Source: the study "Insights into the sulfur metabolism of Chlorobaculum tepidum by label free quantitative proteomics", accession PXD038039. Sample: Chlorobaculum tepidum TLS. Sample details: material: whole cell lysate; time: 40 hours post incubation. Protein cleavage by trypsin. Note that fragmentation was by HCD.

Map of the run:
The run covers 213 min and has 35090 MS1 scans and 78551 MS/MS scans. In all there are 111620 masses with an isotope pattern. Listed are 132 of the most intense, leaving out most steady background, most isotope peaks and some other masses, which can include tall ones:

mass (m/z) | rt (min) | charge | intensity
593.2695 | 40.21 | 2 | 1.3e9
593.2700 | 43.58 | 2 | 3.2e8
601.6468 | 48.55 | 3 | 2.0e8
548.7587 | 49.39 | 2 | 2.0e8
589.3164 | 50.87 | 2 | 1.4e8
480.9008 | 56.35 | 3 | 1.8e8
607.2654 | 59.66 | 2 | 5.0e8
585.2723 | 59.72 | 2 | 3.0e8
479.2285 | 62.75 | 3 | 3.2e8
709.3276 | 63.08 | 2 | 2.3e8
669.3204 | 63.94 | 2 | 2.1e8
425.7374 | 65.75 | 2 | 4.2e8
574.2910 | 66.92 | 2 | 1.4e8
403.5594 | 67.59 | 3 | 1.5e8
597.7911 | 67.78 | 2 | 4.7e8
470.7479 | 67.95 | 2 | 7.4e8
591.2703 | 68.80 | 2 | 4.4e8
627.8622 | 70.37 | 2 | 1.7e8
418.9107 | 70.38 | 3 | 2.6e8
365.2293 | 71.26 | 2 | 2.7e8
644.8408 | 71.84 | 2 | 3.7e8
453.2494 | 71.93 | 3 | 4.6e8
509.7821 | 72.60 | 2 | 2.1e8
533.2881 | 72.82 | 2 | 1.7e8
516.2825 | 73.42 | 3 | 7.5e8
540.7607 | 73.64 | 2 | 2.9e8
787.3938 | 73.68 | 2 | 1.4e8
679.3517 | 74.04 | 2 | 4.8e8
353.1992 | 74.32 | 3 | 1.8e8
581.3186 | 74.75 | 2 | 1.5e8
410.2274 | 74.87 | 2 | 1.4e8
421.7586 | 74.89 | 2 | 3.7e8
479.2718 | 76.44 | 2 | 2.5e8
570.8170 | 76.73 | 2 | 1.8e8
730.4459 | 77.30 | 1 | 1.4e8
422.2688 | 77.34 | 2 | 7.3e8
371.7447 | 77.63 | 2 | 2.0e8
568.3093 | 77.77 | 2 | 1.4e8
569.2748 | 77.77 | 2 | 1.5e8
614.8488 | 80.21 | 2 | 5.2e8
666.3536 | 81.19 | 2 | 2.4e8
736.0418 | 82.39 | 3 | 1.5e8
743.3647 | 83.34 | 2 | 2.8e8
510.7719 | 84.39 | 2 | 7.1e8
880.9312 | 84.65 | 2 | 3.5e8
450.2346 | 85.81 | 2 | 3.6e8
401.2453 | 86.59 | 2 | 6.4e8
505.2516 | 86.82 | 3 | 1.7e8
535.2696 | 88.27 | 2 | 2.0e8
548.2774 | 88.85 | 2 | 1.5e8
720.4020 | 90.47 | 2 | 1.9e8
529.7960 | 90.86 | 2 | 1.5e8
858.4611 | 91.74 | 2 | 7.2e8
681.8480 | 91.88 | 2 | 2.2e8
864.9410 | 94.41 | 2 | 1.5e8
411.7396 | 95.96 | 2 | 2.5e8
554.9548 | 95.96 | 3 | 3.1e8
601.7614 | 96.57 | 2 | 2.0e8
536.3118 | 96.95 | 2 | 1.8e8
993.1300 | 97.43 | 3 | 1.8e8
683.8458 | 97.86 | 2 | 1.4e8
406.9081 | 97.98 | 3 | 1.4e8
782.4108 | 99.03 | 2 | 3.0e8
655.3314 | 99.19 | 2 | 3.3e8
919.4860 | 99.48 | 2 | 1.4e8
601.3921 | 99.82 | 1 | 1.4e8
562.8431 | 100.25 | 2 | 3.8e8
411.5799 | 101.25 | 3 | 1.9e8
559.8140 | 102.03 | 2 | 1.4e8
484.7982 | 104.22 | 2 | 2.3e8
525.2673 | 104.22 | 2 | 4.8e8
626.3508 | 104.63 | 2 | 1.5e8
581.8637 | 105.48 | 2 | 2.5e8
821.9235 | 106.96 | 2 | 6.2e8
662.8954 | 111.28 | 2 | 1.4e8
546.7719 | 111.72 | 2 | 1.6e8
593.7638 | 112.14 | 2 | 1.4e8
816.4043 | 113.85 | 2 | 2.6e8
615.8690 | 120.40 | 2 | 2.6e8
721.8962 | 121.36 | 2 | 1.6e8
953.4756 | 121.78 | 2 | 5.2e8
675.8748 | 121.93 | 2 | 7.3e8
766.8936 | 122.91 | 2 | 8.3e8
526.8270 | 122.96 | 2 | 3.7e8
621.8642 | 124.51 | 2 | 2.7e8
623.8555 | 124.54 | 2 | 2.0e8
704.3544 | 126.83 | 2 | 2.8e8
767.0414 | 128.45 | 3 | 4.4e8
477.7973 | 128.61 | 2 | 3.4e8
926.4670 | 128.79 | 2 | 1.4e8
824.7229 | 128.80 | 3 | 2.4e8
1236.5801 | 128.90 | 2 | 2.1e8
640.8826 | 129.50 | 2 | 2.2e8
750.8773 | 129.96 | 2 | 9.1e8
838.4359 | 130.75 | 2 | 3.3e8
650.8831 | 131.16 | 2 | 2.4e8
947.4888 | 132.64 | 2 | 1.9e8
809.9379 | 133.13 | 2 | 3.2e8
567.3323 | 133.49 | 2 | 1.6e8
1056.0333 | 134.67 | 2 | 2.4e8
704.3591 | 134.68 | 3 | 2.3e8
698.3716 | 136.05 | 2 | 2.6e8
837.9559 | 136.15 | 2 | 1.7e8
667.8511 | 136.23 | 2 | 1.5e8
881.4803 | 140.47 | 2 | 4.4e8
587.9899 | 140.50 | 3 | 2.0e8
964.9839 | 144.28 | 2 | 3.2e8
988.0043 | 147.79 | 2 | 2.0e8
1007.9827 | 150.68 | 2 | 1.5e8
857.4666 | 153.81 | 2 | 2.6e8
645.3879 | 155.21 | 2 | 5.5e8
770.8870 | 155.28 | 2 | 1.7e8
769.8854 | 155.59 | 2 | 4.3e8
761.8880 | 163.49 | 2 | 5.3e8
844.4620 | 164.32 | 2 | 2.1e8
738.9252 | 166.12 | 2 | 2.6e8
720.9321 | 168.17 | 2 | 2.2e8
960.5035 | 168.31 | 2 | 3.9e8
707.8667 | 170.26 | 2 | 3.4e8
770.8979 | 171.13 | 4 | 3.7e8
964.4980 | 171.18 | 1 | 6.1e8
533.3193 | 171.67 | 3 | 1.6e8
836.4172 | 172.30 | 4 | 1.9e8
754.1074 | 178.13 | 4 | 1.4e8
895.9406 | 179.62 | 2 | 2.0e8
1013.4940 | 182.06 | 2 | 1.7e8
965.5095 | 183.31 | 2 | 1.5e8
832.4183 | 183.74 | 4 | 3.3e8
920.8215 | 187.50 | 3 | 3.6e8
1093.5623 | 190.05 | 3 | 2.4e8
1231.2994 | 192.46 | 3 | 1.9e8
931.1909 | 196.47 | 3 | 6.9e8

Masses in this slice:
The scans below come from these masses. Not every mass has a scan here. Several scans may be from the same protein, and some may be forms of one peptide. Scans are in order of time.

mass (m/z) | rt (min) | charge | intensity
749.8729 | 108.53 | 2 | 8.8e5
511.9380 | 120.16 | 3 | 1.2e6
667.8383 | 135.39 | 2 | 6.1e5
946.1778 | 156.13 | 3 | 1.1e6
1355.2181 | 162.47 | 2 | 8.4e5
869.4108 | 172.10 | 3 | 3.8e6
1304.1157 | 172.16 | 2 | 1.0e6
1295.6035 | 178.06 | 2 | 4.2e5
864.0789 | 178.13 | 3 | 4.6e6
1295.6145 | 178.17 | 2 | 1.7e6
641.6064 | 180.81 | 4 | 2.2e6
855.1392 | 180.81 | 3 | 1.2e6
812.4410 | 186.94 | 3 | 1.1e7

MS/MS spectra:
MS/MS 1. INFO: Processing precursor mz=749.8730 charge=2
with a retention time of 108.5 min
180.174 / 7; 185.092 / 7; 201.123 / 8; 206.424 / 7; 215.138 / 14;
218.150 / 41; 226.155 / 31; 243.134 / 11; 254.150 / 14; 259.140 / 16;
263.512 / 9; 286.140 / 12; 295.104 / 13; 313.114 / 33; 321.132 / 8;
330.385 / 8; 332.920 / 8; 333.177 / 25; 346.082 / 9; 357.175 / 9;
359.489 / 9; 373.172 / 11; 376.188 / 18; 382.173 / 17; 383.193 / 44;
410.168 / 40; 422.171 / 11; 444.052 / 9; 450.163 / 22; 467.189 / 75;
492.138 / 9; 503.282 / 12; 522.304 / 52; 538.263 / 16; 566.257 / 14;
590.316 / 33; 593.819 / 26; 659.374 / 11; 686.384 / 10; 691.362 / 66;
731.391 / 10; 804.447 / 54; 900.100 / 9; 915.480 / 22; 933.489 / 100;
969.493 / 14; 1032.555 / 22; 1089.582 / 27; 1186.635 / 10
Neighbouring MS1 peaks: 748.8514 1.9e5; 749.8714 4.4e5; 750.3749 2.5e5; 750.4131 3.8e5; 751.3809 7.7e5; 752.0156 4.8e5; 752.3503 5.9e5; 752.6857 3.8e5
Explained peaks: {"218.150": "y2", "333.177": "y3", "503.282": "y5", "590.316": "y6", "691.362": "y7", "804.447": "y8", "933.489": "y9", "1032.555": "y10", "1089.582": "y11", "1186.635": "y12", "593.819": "y12 2+", "313.114": "b3", "410.168": "b4", "467.189": "b5", "566.257": "b6", "201.123": "y2-NH3", "915.480": "y9-H2O", "295.104": "b3-H2O", "450.163": "b5-NH3", "382.173": "a4", "538.263": "a6", "215.138": "int(IT)", "243.134": "int(EI)", "254.150": "int(PGV)", "286.140": "int(GVE)", "357.175": "int(GLDA)", "373.172": "int(SGLD)", "383.193": "int(PGVE)"}
Suggested sequence: [Gln->pyro-Glu]-QSNPGVEITSGLDAK - firm, 99%
From: Peptidyl-prolyl cis-trans isomerase, PpiC-type (CT0203, Q8KFW7)

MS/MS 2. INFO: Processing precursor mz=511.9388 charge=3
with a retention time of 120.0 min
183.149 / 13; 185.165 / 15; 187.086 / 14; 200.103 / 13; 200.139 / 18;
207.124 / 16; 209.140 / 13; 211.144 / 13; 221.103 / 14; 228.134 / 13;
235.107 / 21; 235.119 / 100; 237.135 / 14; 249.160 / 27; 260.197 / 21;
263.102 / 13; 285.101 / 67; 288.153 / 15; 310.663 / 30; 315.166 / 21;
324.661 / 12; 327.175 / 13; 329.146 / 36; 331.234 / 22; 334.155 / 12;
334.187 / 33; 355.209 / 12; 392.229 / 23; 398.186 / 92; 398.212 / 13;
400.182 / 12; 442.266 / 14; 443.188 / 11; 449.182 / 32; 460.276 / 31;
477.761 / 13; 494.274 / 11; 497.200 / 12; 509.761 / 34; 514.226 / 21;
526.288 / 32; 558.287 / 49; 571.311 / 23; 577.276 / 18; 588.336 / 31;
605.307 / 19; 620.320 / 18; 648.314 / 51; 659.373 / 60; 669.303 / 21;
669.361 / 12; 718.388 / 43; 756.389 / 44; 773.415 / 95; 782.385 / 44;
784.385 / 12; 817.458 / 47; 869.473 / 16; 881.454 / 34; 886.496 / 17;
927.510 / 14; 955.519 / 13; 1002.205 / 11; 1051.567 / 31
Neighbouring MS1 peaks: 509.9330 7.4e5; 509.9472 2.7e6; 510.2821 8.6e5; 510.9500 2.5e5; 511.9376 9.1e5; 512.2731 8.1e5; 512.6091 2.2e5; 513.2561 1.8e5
Explained peaks: {"260.197": "y2", "331.234": "y3", "460.276": "y4", "588.336": "y5", "659.373": "y6", "773.415": "y7", "886.496": "y8", "200.139": "b2", "315.166": "b3", "648.314": "b5", "324.661": "b5 2+", "442.266": "y4-H2O", "571.311": "y5-NH3", "756.389": "y7-NH3", "869.473": "y8-NH3", "620.320": "a5", "329.146": "int(AQE)", "400.182": "int(AQEA)", "443.188": "int(NAQE)", "449.182": "int(DFW)", "577.276": "int(KDFW)"}
Suggested sequence: AKDFWLNAQEAIK - firm, 99%
From: Peptidyl-prolyl cis-trans isomerase, PpiC-type (CT0203, Q8KFW7)

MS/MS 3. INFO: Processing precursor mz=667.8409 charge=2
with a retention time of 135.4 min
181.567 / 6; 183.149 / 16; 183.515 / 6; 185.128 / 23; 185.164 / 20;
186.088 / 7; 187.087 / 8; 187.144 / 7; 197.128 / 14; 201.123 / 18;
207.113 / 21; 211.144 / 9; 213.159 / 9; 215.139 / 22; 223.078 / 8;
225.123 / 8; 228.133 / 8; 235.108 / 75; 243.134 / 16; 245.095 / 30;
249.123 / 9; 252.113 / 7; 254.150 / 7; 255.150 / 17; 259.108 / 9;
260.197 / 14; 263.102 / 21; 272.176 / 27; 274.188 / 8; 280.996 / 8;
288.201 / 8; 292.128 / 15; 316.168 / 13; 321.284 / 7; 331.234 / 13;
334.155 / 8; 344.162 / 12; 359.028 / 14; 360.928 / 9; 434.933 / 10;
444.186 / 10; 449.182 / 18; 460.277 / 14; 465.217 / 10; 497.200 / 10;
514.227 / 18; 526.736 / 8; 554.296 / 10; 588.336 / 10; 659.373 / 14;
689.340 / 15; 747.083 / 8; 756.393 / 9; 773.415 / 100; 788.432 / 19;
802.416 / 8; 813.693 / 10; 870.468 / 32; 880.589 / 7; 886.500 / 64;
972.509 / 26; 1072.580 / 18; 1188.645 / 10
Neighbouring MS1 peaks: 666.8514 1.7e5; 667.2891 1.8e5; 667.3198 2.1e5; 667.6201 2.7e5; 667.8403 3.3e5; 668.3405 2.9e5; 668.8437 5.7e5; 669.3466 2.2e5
Against scan 2, this peptide measures about 199.13 Da lighter. The peaks in common include scan 2's y2, y3, y4, y5, y6, y7 and y8. Moved by the same mass: scan 2's b5 to 449.182 (b3 here).
Explained peaks: {"260.197": "y2", "331.234": "y3", "460.277": "y4", "588.336": "y5", "659.373": "y6", "773.415": "y7", "886.500": "y8", "1072.580": "y9", "263.102": "b2", "449.182": "b3", "756.393": "y7-NH3", "245.095": "b2-H2O", "235.108": "a2"}
Suggested sequence: DFWLNAQEAIK - firm, 99%
From: Peptidyl-prolyl cis-trans isomerase, PpiC-type (CT0203, Q8KFW7)

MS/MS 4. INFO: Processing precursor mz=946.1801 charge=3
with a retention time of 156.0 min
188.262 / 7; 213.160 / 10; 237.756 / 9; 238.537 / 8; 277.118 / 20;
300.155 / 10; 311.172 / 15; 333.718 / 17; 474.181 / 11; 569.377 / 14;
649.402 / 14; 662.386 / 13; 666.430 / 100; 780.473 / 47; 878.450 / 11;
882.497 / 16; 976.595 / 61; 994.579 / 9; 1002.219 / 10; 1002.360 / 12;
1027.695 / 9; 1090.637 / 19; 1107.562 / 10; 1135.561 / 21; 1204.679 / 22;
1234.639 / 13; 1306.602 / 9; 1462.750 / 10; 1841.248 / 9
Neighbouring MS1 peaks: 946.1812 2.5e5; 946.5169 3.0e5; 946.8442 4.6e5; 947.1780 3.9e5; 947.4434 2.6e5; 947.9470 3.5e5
Explained peaks: {"569.377": "y5", "666.430": "y6", "333.718": "y6 2+", "780.473": "y7", "976.595": "y9", "1090.637": "y10", "1204.679": "y11", "662.386": "b6", "1135.561": "b10", "1234.639": "b11", "1462.750": "b13", "649.402": "y6-NH3", "1107.562": "a10", "213.160": "int(VL)", "300.155": "int(LDA)", "311.172": "int(NPV)", "474.181": "int(TDQE)"}
Suggested sequence: KYGITVTDQEVLDAVNNPVNPPAIIR - good, 90%
From: Peptidyl-prolyl cis-trans isomerase, PpiC-type (CT0203, Q8KFW7)

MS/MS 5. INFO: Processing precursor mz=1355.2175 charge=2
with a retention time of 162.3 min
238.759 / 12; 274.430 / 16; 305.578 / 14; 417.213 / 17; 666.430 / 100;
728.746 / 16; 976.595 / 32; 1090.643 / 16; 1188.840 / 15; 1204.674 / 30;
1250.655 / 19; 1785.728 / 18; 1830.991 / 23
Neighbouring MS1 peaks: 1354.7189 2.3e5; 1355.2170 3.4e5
Explained peaks: {"666.430": "y6", "976.595": "y9", "1090.643": "y10", "1204.674": "y11", "1830.991": "y17", "417.213": "b4-H2O"}
Suggested sequence: YGITVTDQEVLDAVNNPVNPPAIIR picked at isotope +1 - tentative, 60%
From: Peptidyl-prolyl cis-trans isomerase, PpiC-type (CT0203, Q8KFW7), if the peptide is right

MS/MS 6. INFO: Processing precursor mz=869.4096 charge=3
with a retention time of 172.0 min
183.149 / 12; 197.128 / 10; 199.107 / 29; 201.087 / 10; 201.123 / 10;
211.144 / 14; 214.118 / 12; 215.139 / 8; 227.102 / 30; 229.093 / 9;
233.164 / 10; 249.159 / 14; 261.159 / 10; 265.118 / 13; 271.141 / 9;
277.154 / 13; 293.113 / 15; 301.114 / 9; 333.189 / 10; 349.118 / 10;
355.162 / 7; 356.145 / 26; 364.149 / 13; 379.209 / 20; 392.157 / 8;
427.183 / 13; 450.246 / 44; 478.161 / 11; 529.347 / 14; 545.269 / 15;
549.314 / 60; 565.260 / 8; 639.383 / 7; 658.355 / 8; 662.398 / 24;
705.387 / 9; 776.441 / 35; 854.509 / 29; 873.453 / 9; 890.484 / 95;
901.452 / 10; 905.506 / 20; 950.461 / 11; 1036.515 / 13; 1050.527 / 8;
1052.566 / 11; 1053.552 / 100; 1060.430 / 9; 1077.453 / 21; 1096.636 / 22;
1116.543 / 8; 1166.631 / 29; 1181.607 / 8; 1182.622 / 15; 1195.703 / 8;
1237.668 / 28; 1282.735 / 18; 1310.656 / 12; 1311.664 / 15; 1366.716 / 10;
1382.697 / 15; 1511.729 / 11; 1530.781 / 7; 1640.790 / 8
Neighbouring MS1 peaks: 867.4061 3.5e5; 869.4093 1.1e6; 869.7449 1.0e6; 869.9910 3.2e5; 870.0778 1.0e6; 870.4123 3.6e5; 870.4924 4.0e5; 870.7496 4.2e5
Explained peaks: {"379.209": "y3", "450.246": "y4", "549.314": "y5", "662.398": "y6", "776.441": "y7", "890.484": "y8", "1053.552": "y9", "1166.631": "y10", "1237.668": "y11", "1366.716": "y12", "214.118": "b2", "271.141": "b3", "1077.453": "b10", "873.453": "y8-NH3", "1036.515": "y9-NH3", "1060.430": "b10-NH3", "201.087": "int(EA)", "201.123": "int(SI)", "229.093": "int(NN)", "249.159": "int(LY-CO)", "265.118": "int(EY-CO)", "277.154": "int(LY)", "293.113": "int(EY)", "301.114": "int(NGE)", "349.118": "int(SM[Oxidation]N)", "364.149": "int(YEA)", "392.157": "int(YNN)", "478.161": "int(SM[Oxidation]NE)"}
Suggested sequence: VNGESISM[Oxidation]NEYEALYNNIVAGFR - firm, 99%
From: Peptidyl-prolyl cis-trans isomerase, PpiC-type (CT0203, Q8KFW7)
Probably co-isolated: LPVM[Oxidation]SVLEPLDAVALR/2 at m/z 869.99, with b2 211.144, y5 529.347, y8 854.509, y10 1096.636, y11 1195.703, y12 1282.735

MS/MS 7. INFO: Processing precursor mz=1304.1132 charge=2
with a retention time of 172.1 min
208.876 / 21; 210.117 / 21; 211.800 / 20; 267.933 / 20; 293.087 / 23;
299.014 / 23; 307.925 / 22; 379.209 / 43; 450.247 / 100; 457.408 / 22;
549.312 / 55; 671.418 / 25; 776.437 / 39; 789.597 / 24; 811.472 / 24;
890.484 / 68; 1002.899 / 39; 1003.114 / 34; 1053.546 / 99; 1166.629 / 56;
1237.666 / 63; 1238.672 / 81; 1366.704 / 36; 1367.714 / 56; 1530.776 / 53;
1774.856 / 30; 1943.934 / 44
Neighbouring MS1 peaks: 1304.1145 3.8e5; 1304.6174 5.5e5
Explained peaks: {"379.209": "y3", "450.247": "y4", "549.312": "y5", "776.437": "y7", "890.484": "y8", "1053.546": "y9", "1166.629": "y10", "1237.666": "y11", "1366.704": "y12", "1238.672": "y11 isotope", "1367.714": "y12 isotope"}
Suggested sequence: VNGESISM[Oxidation]NEYEALYNNIVAGFR picked at isotope +1 - fair, 80%; or VN[Deamidated]GESISM[Oxidation]NEYEALYNNIVAGFR - speculative, 10%
From: Peptidyl-prolyl cis-trans isomerase, PpiC-type (CT0203, Q8KFW7)

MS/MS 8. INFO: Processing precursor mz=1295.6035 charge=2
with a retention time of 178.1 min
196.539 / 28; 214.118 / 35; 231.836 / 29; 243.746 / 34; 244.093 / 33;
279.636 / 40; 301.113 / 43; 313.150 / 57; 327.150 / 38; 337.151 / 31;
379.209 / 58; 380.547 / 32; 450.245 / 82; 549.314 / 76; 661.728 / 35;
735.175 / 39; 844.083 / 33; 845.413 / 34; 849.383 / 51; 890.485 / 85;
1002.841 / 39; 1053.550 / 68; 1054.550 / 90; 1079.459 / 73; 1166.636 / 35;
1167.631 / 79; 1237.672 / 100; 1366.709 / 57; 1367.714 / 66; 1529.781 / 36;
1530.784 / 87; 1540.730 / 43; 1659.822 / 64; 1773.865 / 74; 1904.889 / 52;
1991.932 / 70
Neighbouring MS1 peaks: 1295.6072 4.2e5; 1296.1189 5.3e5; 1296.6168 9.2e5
Against scan 6, this peptide measures about 16.01 Da lighter. The peaks in common include that scan's y3, y4, y5, y8, y9, y10, y11 and y12.
Explained peaks: {"379.209": "y3", "450.245": "y4", "549.314": "y5", "890.485": "y8", "1053.550": "y9", "1166.636": "y10", "1237.672": "y11", "1366.709": "y12", "1529.781": "y13", "214.118": "b2", "301.113": "int(NGE)", "1367.714": "y12 isotope"}
Suggested sequence: VNGESISMNEYEALYNNIVAGFR - good, 90%
From: Peptidyl-prolyl cis-trans isomerase, PpiC-type (CT0203, Q8KFW7)

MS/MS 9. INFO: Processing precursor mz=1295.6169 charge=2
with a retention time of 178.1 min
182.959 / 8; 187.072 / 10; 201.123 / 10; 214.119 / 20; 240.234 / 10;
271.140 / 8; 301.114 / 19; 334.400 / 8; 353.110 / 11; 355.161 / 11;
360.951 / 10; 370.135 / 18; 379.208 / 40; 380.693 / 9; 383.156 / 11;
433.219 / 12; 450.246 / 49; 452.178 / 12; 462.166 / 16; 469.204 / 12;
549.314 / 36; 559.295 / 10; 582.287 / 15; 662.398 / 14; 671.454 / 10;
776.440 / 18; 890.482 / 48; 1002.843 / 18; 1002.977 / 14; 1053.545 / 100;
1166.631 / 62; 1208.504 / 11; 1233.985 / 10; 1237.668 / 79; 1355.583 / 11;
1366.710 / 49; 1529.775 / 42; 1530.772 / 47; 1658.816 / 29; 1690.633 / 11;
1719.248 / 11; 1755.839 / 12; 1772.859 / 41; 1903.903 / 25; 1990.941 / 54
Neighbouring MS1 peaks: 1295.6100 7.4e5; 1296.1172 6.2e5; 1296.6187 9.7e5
Same precursor as scan 8 and at about the same time. Shared peaks include scan 8's y4, y5, y8, y9, y10, y11, y12 and y13.
Explained peaks: {"379.208": "y3", "450.246": "y4", "549.314": "y5", "662.398": "y6", "776.440": "y7", "890.482": "y8", "1053.545": "y9", "1166.631": "y10", "1237.668": "y11", "1366.710": "y12", "1529.775": "y13", "1658.816": "y14", "1772.859": "y15", "1903.903": "y16", "1990.941": "y17", "214.119": "b2", "271.140": "b3", "433.219": "y4-NH3", "1755.839": "y15-NH3", "383.156": "b4-NH3", "469.204": "b5-H2O", "582.287": "b6-H2O", "187.072": "int(GE)", "201.123": "int(SI)", "301.114": "int(NGE)", "462.166": "int(SMNE)", "1530.772": "y13 isotope"}
Suggested sequence: VNGESISMNEYEALYNNIVAGFR - firm, 99%
From: Peptidyl-prolyl cis-trans isomerase, PpiC-type (CT0203, Q8KFW7)

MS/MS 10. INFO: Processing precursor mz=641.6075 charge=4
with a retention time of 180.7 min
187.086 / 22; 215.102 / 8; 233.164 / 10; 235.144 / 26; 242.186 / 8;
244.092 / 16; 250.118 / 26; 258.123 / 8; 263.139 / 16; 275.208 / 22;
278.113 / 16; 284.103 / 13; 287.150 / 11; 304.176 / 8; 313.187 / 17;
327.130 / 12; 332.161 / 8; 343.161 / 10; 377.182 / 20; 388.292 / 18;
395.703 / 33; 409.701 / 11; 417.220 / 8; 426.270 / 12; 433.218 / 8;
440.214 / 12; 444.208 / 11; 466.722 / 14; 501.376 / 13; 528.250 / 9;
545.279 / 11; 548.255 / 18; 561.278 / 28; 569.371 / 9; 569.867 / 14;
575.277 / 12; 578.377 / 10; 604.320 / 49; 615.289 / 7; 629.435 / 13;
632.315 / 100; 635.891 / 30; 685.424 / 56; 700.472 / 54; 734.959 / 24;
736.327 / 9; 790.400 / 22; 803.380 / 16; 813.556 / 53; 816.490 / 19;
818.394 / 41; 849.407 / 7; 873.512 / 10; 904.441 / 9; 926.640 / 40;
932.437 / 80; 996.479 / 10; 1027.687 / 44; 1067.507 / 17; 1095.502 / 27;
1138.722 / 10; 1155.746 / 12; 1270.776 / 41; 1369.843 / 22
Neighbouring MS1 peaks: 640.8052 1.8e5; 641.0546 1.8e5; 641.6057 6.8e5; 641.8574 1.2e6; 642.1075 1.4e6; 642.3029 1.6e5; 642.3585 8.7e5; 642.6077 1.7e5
Explained peaks: {"275.208": "y2", "388.292": "y3", "501.376": "y4", "629.435": "y5", "700.472": "y6", "813.556": "y7", "926.640": "y8", "1027.687": "y9", "1155.746": "y10", "578.377": "y10 2+", "1270.776": "y11", "635.891": "y11 2+", "1369.843": "y12", "685.424": "y12 2+", "734.959": "y13 2+", "816.490": "y14 2+", "873.512": "y15 2+", "304.176": "b2", "433.218": "b3", "561.278": "b4", "632.315": "b5", "818.394": "b6", "409.701": "b6 2+", "932.437": "b7", "466.722": "b7 2+", "1095.502": "b8", "548.255": "b8 2+", "1138.722": "y10-NH3", "569.371": "y10-H2O 2+", "569.867": "y10-NH3 2+", "287.150": "b2-NH3", "615.289": "b5-NH3", "604.320": "a5", "790.400": "a6", "904.441": "a7", "1067.507": "a8", "215.102": "int(VD)", "235.144": "int(YV-CO)", "242.186": "int(LK)", "244.092": "int(DQ)", "250.118": "int(NY-CO)", "258.123": "int(AW)", "263.139": "int(YV)", "278.113": "int(NY)", "313.187": "int(LAQ)", "343.161": "int(VDQ)", "377.182": "int(NYV)", "426.270": "int(LLAQ)", "444.208": "int(VDQT)"}
Suggested sequence: FREQAWNYVVDQTLLAQLLKK - firm, 99%
From: Peptidyl-prolyl cis-trans isomerase, PpiC-type (CT0203, Q8KFW7)

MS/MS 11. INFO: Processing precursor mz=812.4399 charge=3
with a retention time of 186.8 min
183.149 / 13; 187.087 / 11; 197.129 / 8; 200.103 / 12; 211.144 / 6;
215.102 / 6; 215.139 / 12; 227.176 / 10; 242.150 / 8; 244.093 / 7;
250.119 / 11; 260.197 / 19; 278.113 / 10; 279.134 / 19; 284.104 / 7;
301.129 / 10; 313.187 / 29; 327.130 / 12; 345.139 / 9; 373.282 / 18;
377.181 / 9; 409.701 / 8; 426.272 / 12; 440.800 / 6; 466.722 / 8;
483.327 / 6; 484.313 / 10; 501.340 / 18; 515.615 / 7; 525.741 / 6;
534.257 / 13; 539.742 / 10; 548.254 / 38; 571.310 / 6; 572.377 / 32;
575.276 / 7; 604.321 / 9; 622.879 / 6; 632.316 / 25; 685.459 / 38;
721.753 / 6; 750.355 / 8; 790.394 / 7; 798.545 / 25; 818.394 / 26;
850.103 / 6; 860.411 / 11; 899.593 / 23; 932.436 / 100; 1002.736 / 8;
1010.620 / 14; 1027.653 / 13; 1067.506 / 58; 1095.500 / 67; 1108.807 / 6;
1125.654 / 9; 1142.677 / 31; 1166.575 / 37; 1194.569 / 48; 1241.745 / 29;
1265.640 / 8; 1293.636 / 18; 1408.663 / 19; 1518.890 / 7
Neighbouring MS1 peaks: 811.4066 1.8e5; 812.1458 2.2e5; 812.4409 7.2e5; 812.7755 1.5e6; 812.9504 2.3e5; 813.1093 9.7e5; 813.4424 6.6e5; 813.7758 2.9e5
Against scan 10, this peptide measures about 128.10 Da lighter. Recurring here: that scan's b5, b6, b6 2+, b7, b7 2+, b8 and b8 2+. Shifted by that mass: scan 10's y3 to 260.197 (y2 here), y4 to 373.282 (y3 here), y5 to 501.340 (y4 here), y6 to 572.377 (y5 here), y7 to 685.459 (y6 here).
Explained peaks: {"260.197": "y2", "373.282": "y3", "501.340": "y4", "572.377": "y5", "685.459": "y6", "798.545": "y7", "899.593": "y8", "1027.653": "y9", "1142.677": "y10", "1241.745": "y11", "632.316": "b5", "818.394": "b6", "409.701": "b6 2+", "932.436": "b7", "466.722": "b7 2+", "1095.500": "b8", "548.254": "b8 2+", "1194.569": "b9", "1293.636": "b10", "1408.663": "b11", "483.327": "y4-H2O", "484.313": "y4-NH3", "1010.620": "y9-NH3", "1125.654": "y10-NH3", "539.742": "b8-NH3 2+", "604.321": "a5", "790.394": "a6", "1067.506": "a8", "1166.575": "a9", "1265.640": "a10", "197.129": "int(TL-H2O)", "200.103": "int(QA)", "215.102": "int(VD)", "215.139": "int(TL)", "227.176": "int(LL)", "242.150": "int(QL)", "244.093": "int(DQ)", "250.119": "int(NY-CO)", "278.113": "int(NY)", "301.129": "int(WN)", "313.187": "int(LAQ)", "327.130": "int(DQT-H2O)", "345.139": "int(DQT)", "377.181": "int(NYV)", "426.272": "int(LLAQ)"}
Suggested sequence: FREQAWNYVVDQTLLAQLLK - firm, 99%
From: Peptidyl-prolyl cis-trans isomerase, PpiC-type (CT0203, Q8KFW7)

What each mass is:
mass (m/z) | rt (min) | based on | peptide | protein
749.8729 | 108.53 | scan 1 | [Gln->pyro-Glu]-QSNPGVEITSGLDAK | Peptidyl-prolyl cis-trans isomerase, PpiC-type (Q8KFW7)
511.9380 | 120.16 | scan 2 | AKDFWLNAQEAIK | Peptidyl-prolyl cis-trans isomerase, PpiC-type (Q8KFW7)
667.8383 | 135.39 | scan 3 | DFWLNAQEAIK | Peptidyl-prolyl cis-trans isomerase, PpiC-type (Q8KFW7)
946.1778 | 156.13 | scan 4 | KYGITVTDQEVLDAVNNPVNPPAIIR | Peptidyl-prolyl cis-trans isomerase, PpiC-type (Q8KFW7)
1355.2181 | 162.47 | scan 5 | YGITVTDQEVLDAVNNPVNPPAIIR picked at isotope +1 (uncertain) | Peptidyl-prolyl cis-trans isomerase, PpiC-type (Q8KFW7), if the peptide is right
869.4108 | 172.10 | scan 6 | VNGESISM[Oxidation]NEYEALYNNIVAGFR | Peptidyl-prolyl cis-trans isomerase, PpiC-type (Q8KFW7)
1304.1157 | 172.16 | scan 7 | VNGESISM[Oxidation]NEYEALYNNIVAGFR picked at isotope +1 (uncertain) | Peptidyl-prolyl cis-trans isomerase, PpiC-type (Q8KFW7)
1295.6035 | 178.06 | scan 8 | VNGESISMNEYEALYNNIVAGFR | Peptidyl-prolyl cis-trans isomerase, PpiC-type (Q8KFW7)
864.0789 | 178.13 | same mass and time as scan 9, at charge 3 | VNGESISMNEYEALYNNIVAGFR | Peptidyl-prolyl cis-trans isomerase, PpiC-type (Q8KFW7)
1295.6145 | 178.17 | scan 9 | VNGESISMNEYEALYNNIVAGFR | Peptidyl-prolyl cis-trans isomerase, PpiC-type (Q8KFW7)
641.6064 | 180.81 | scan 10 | FREQAWNYVVDQTLLAQLLKK | Peptidyl-prolyl cis-trans isomerase, PpiC-type (Q8KFW7)
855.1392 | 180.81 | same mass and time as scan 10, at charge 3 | FREQAWNYVVDQTLLAQLLKK | Peptidyl-prolyl cis-trans isomerase, PpiC-type (Q8KFW7)
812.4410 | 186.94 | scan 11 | FREQAWNYVVDQTLLAQLLK | Peptidyl-prolyl cis-trans isomerase, PpiC-type (Q8KFW7)

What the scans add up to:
- Scans 1, 2, 3, 4, 6, 7, 8, 9, 10 and 11: 7 peptides of Peptidyl-prolyl cis-trans isomerase, PpiC-type (CT0203, Q8KFW7). These scans cover residues 47-130 and 155-167 of its 700 residues. Scan 5 may belong here too.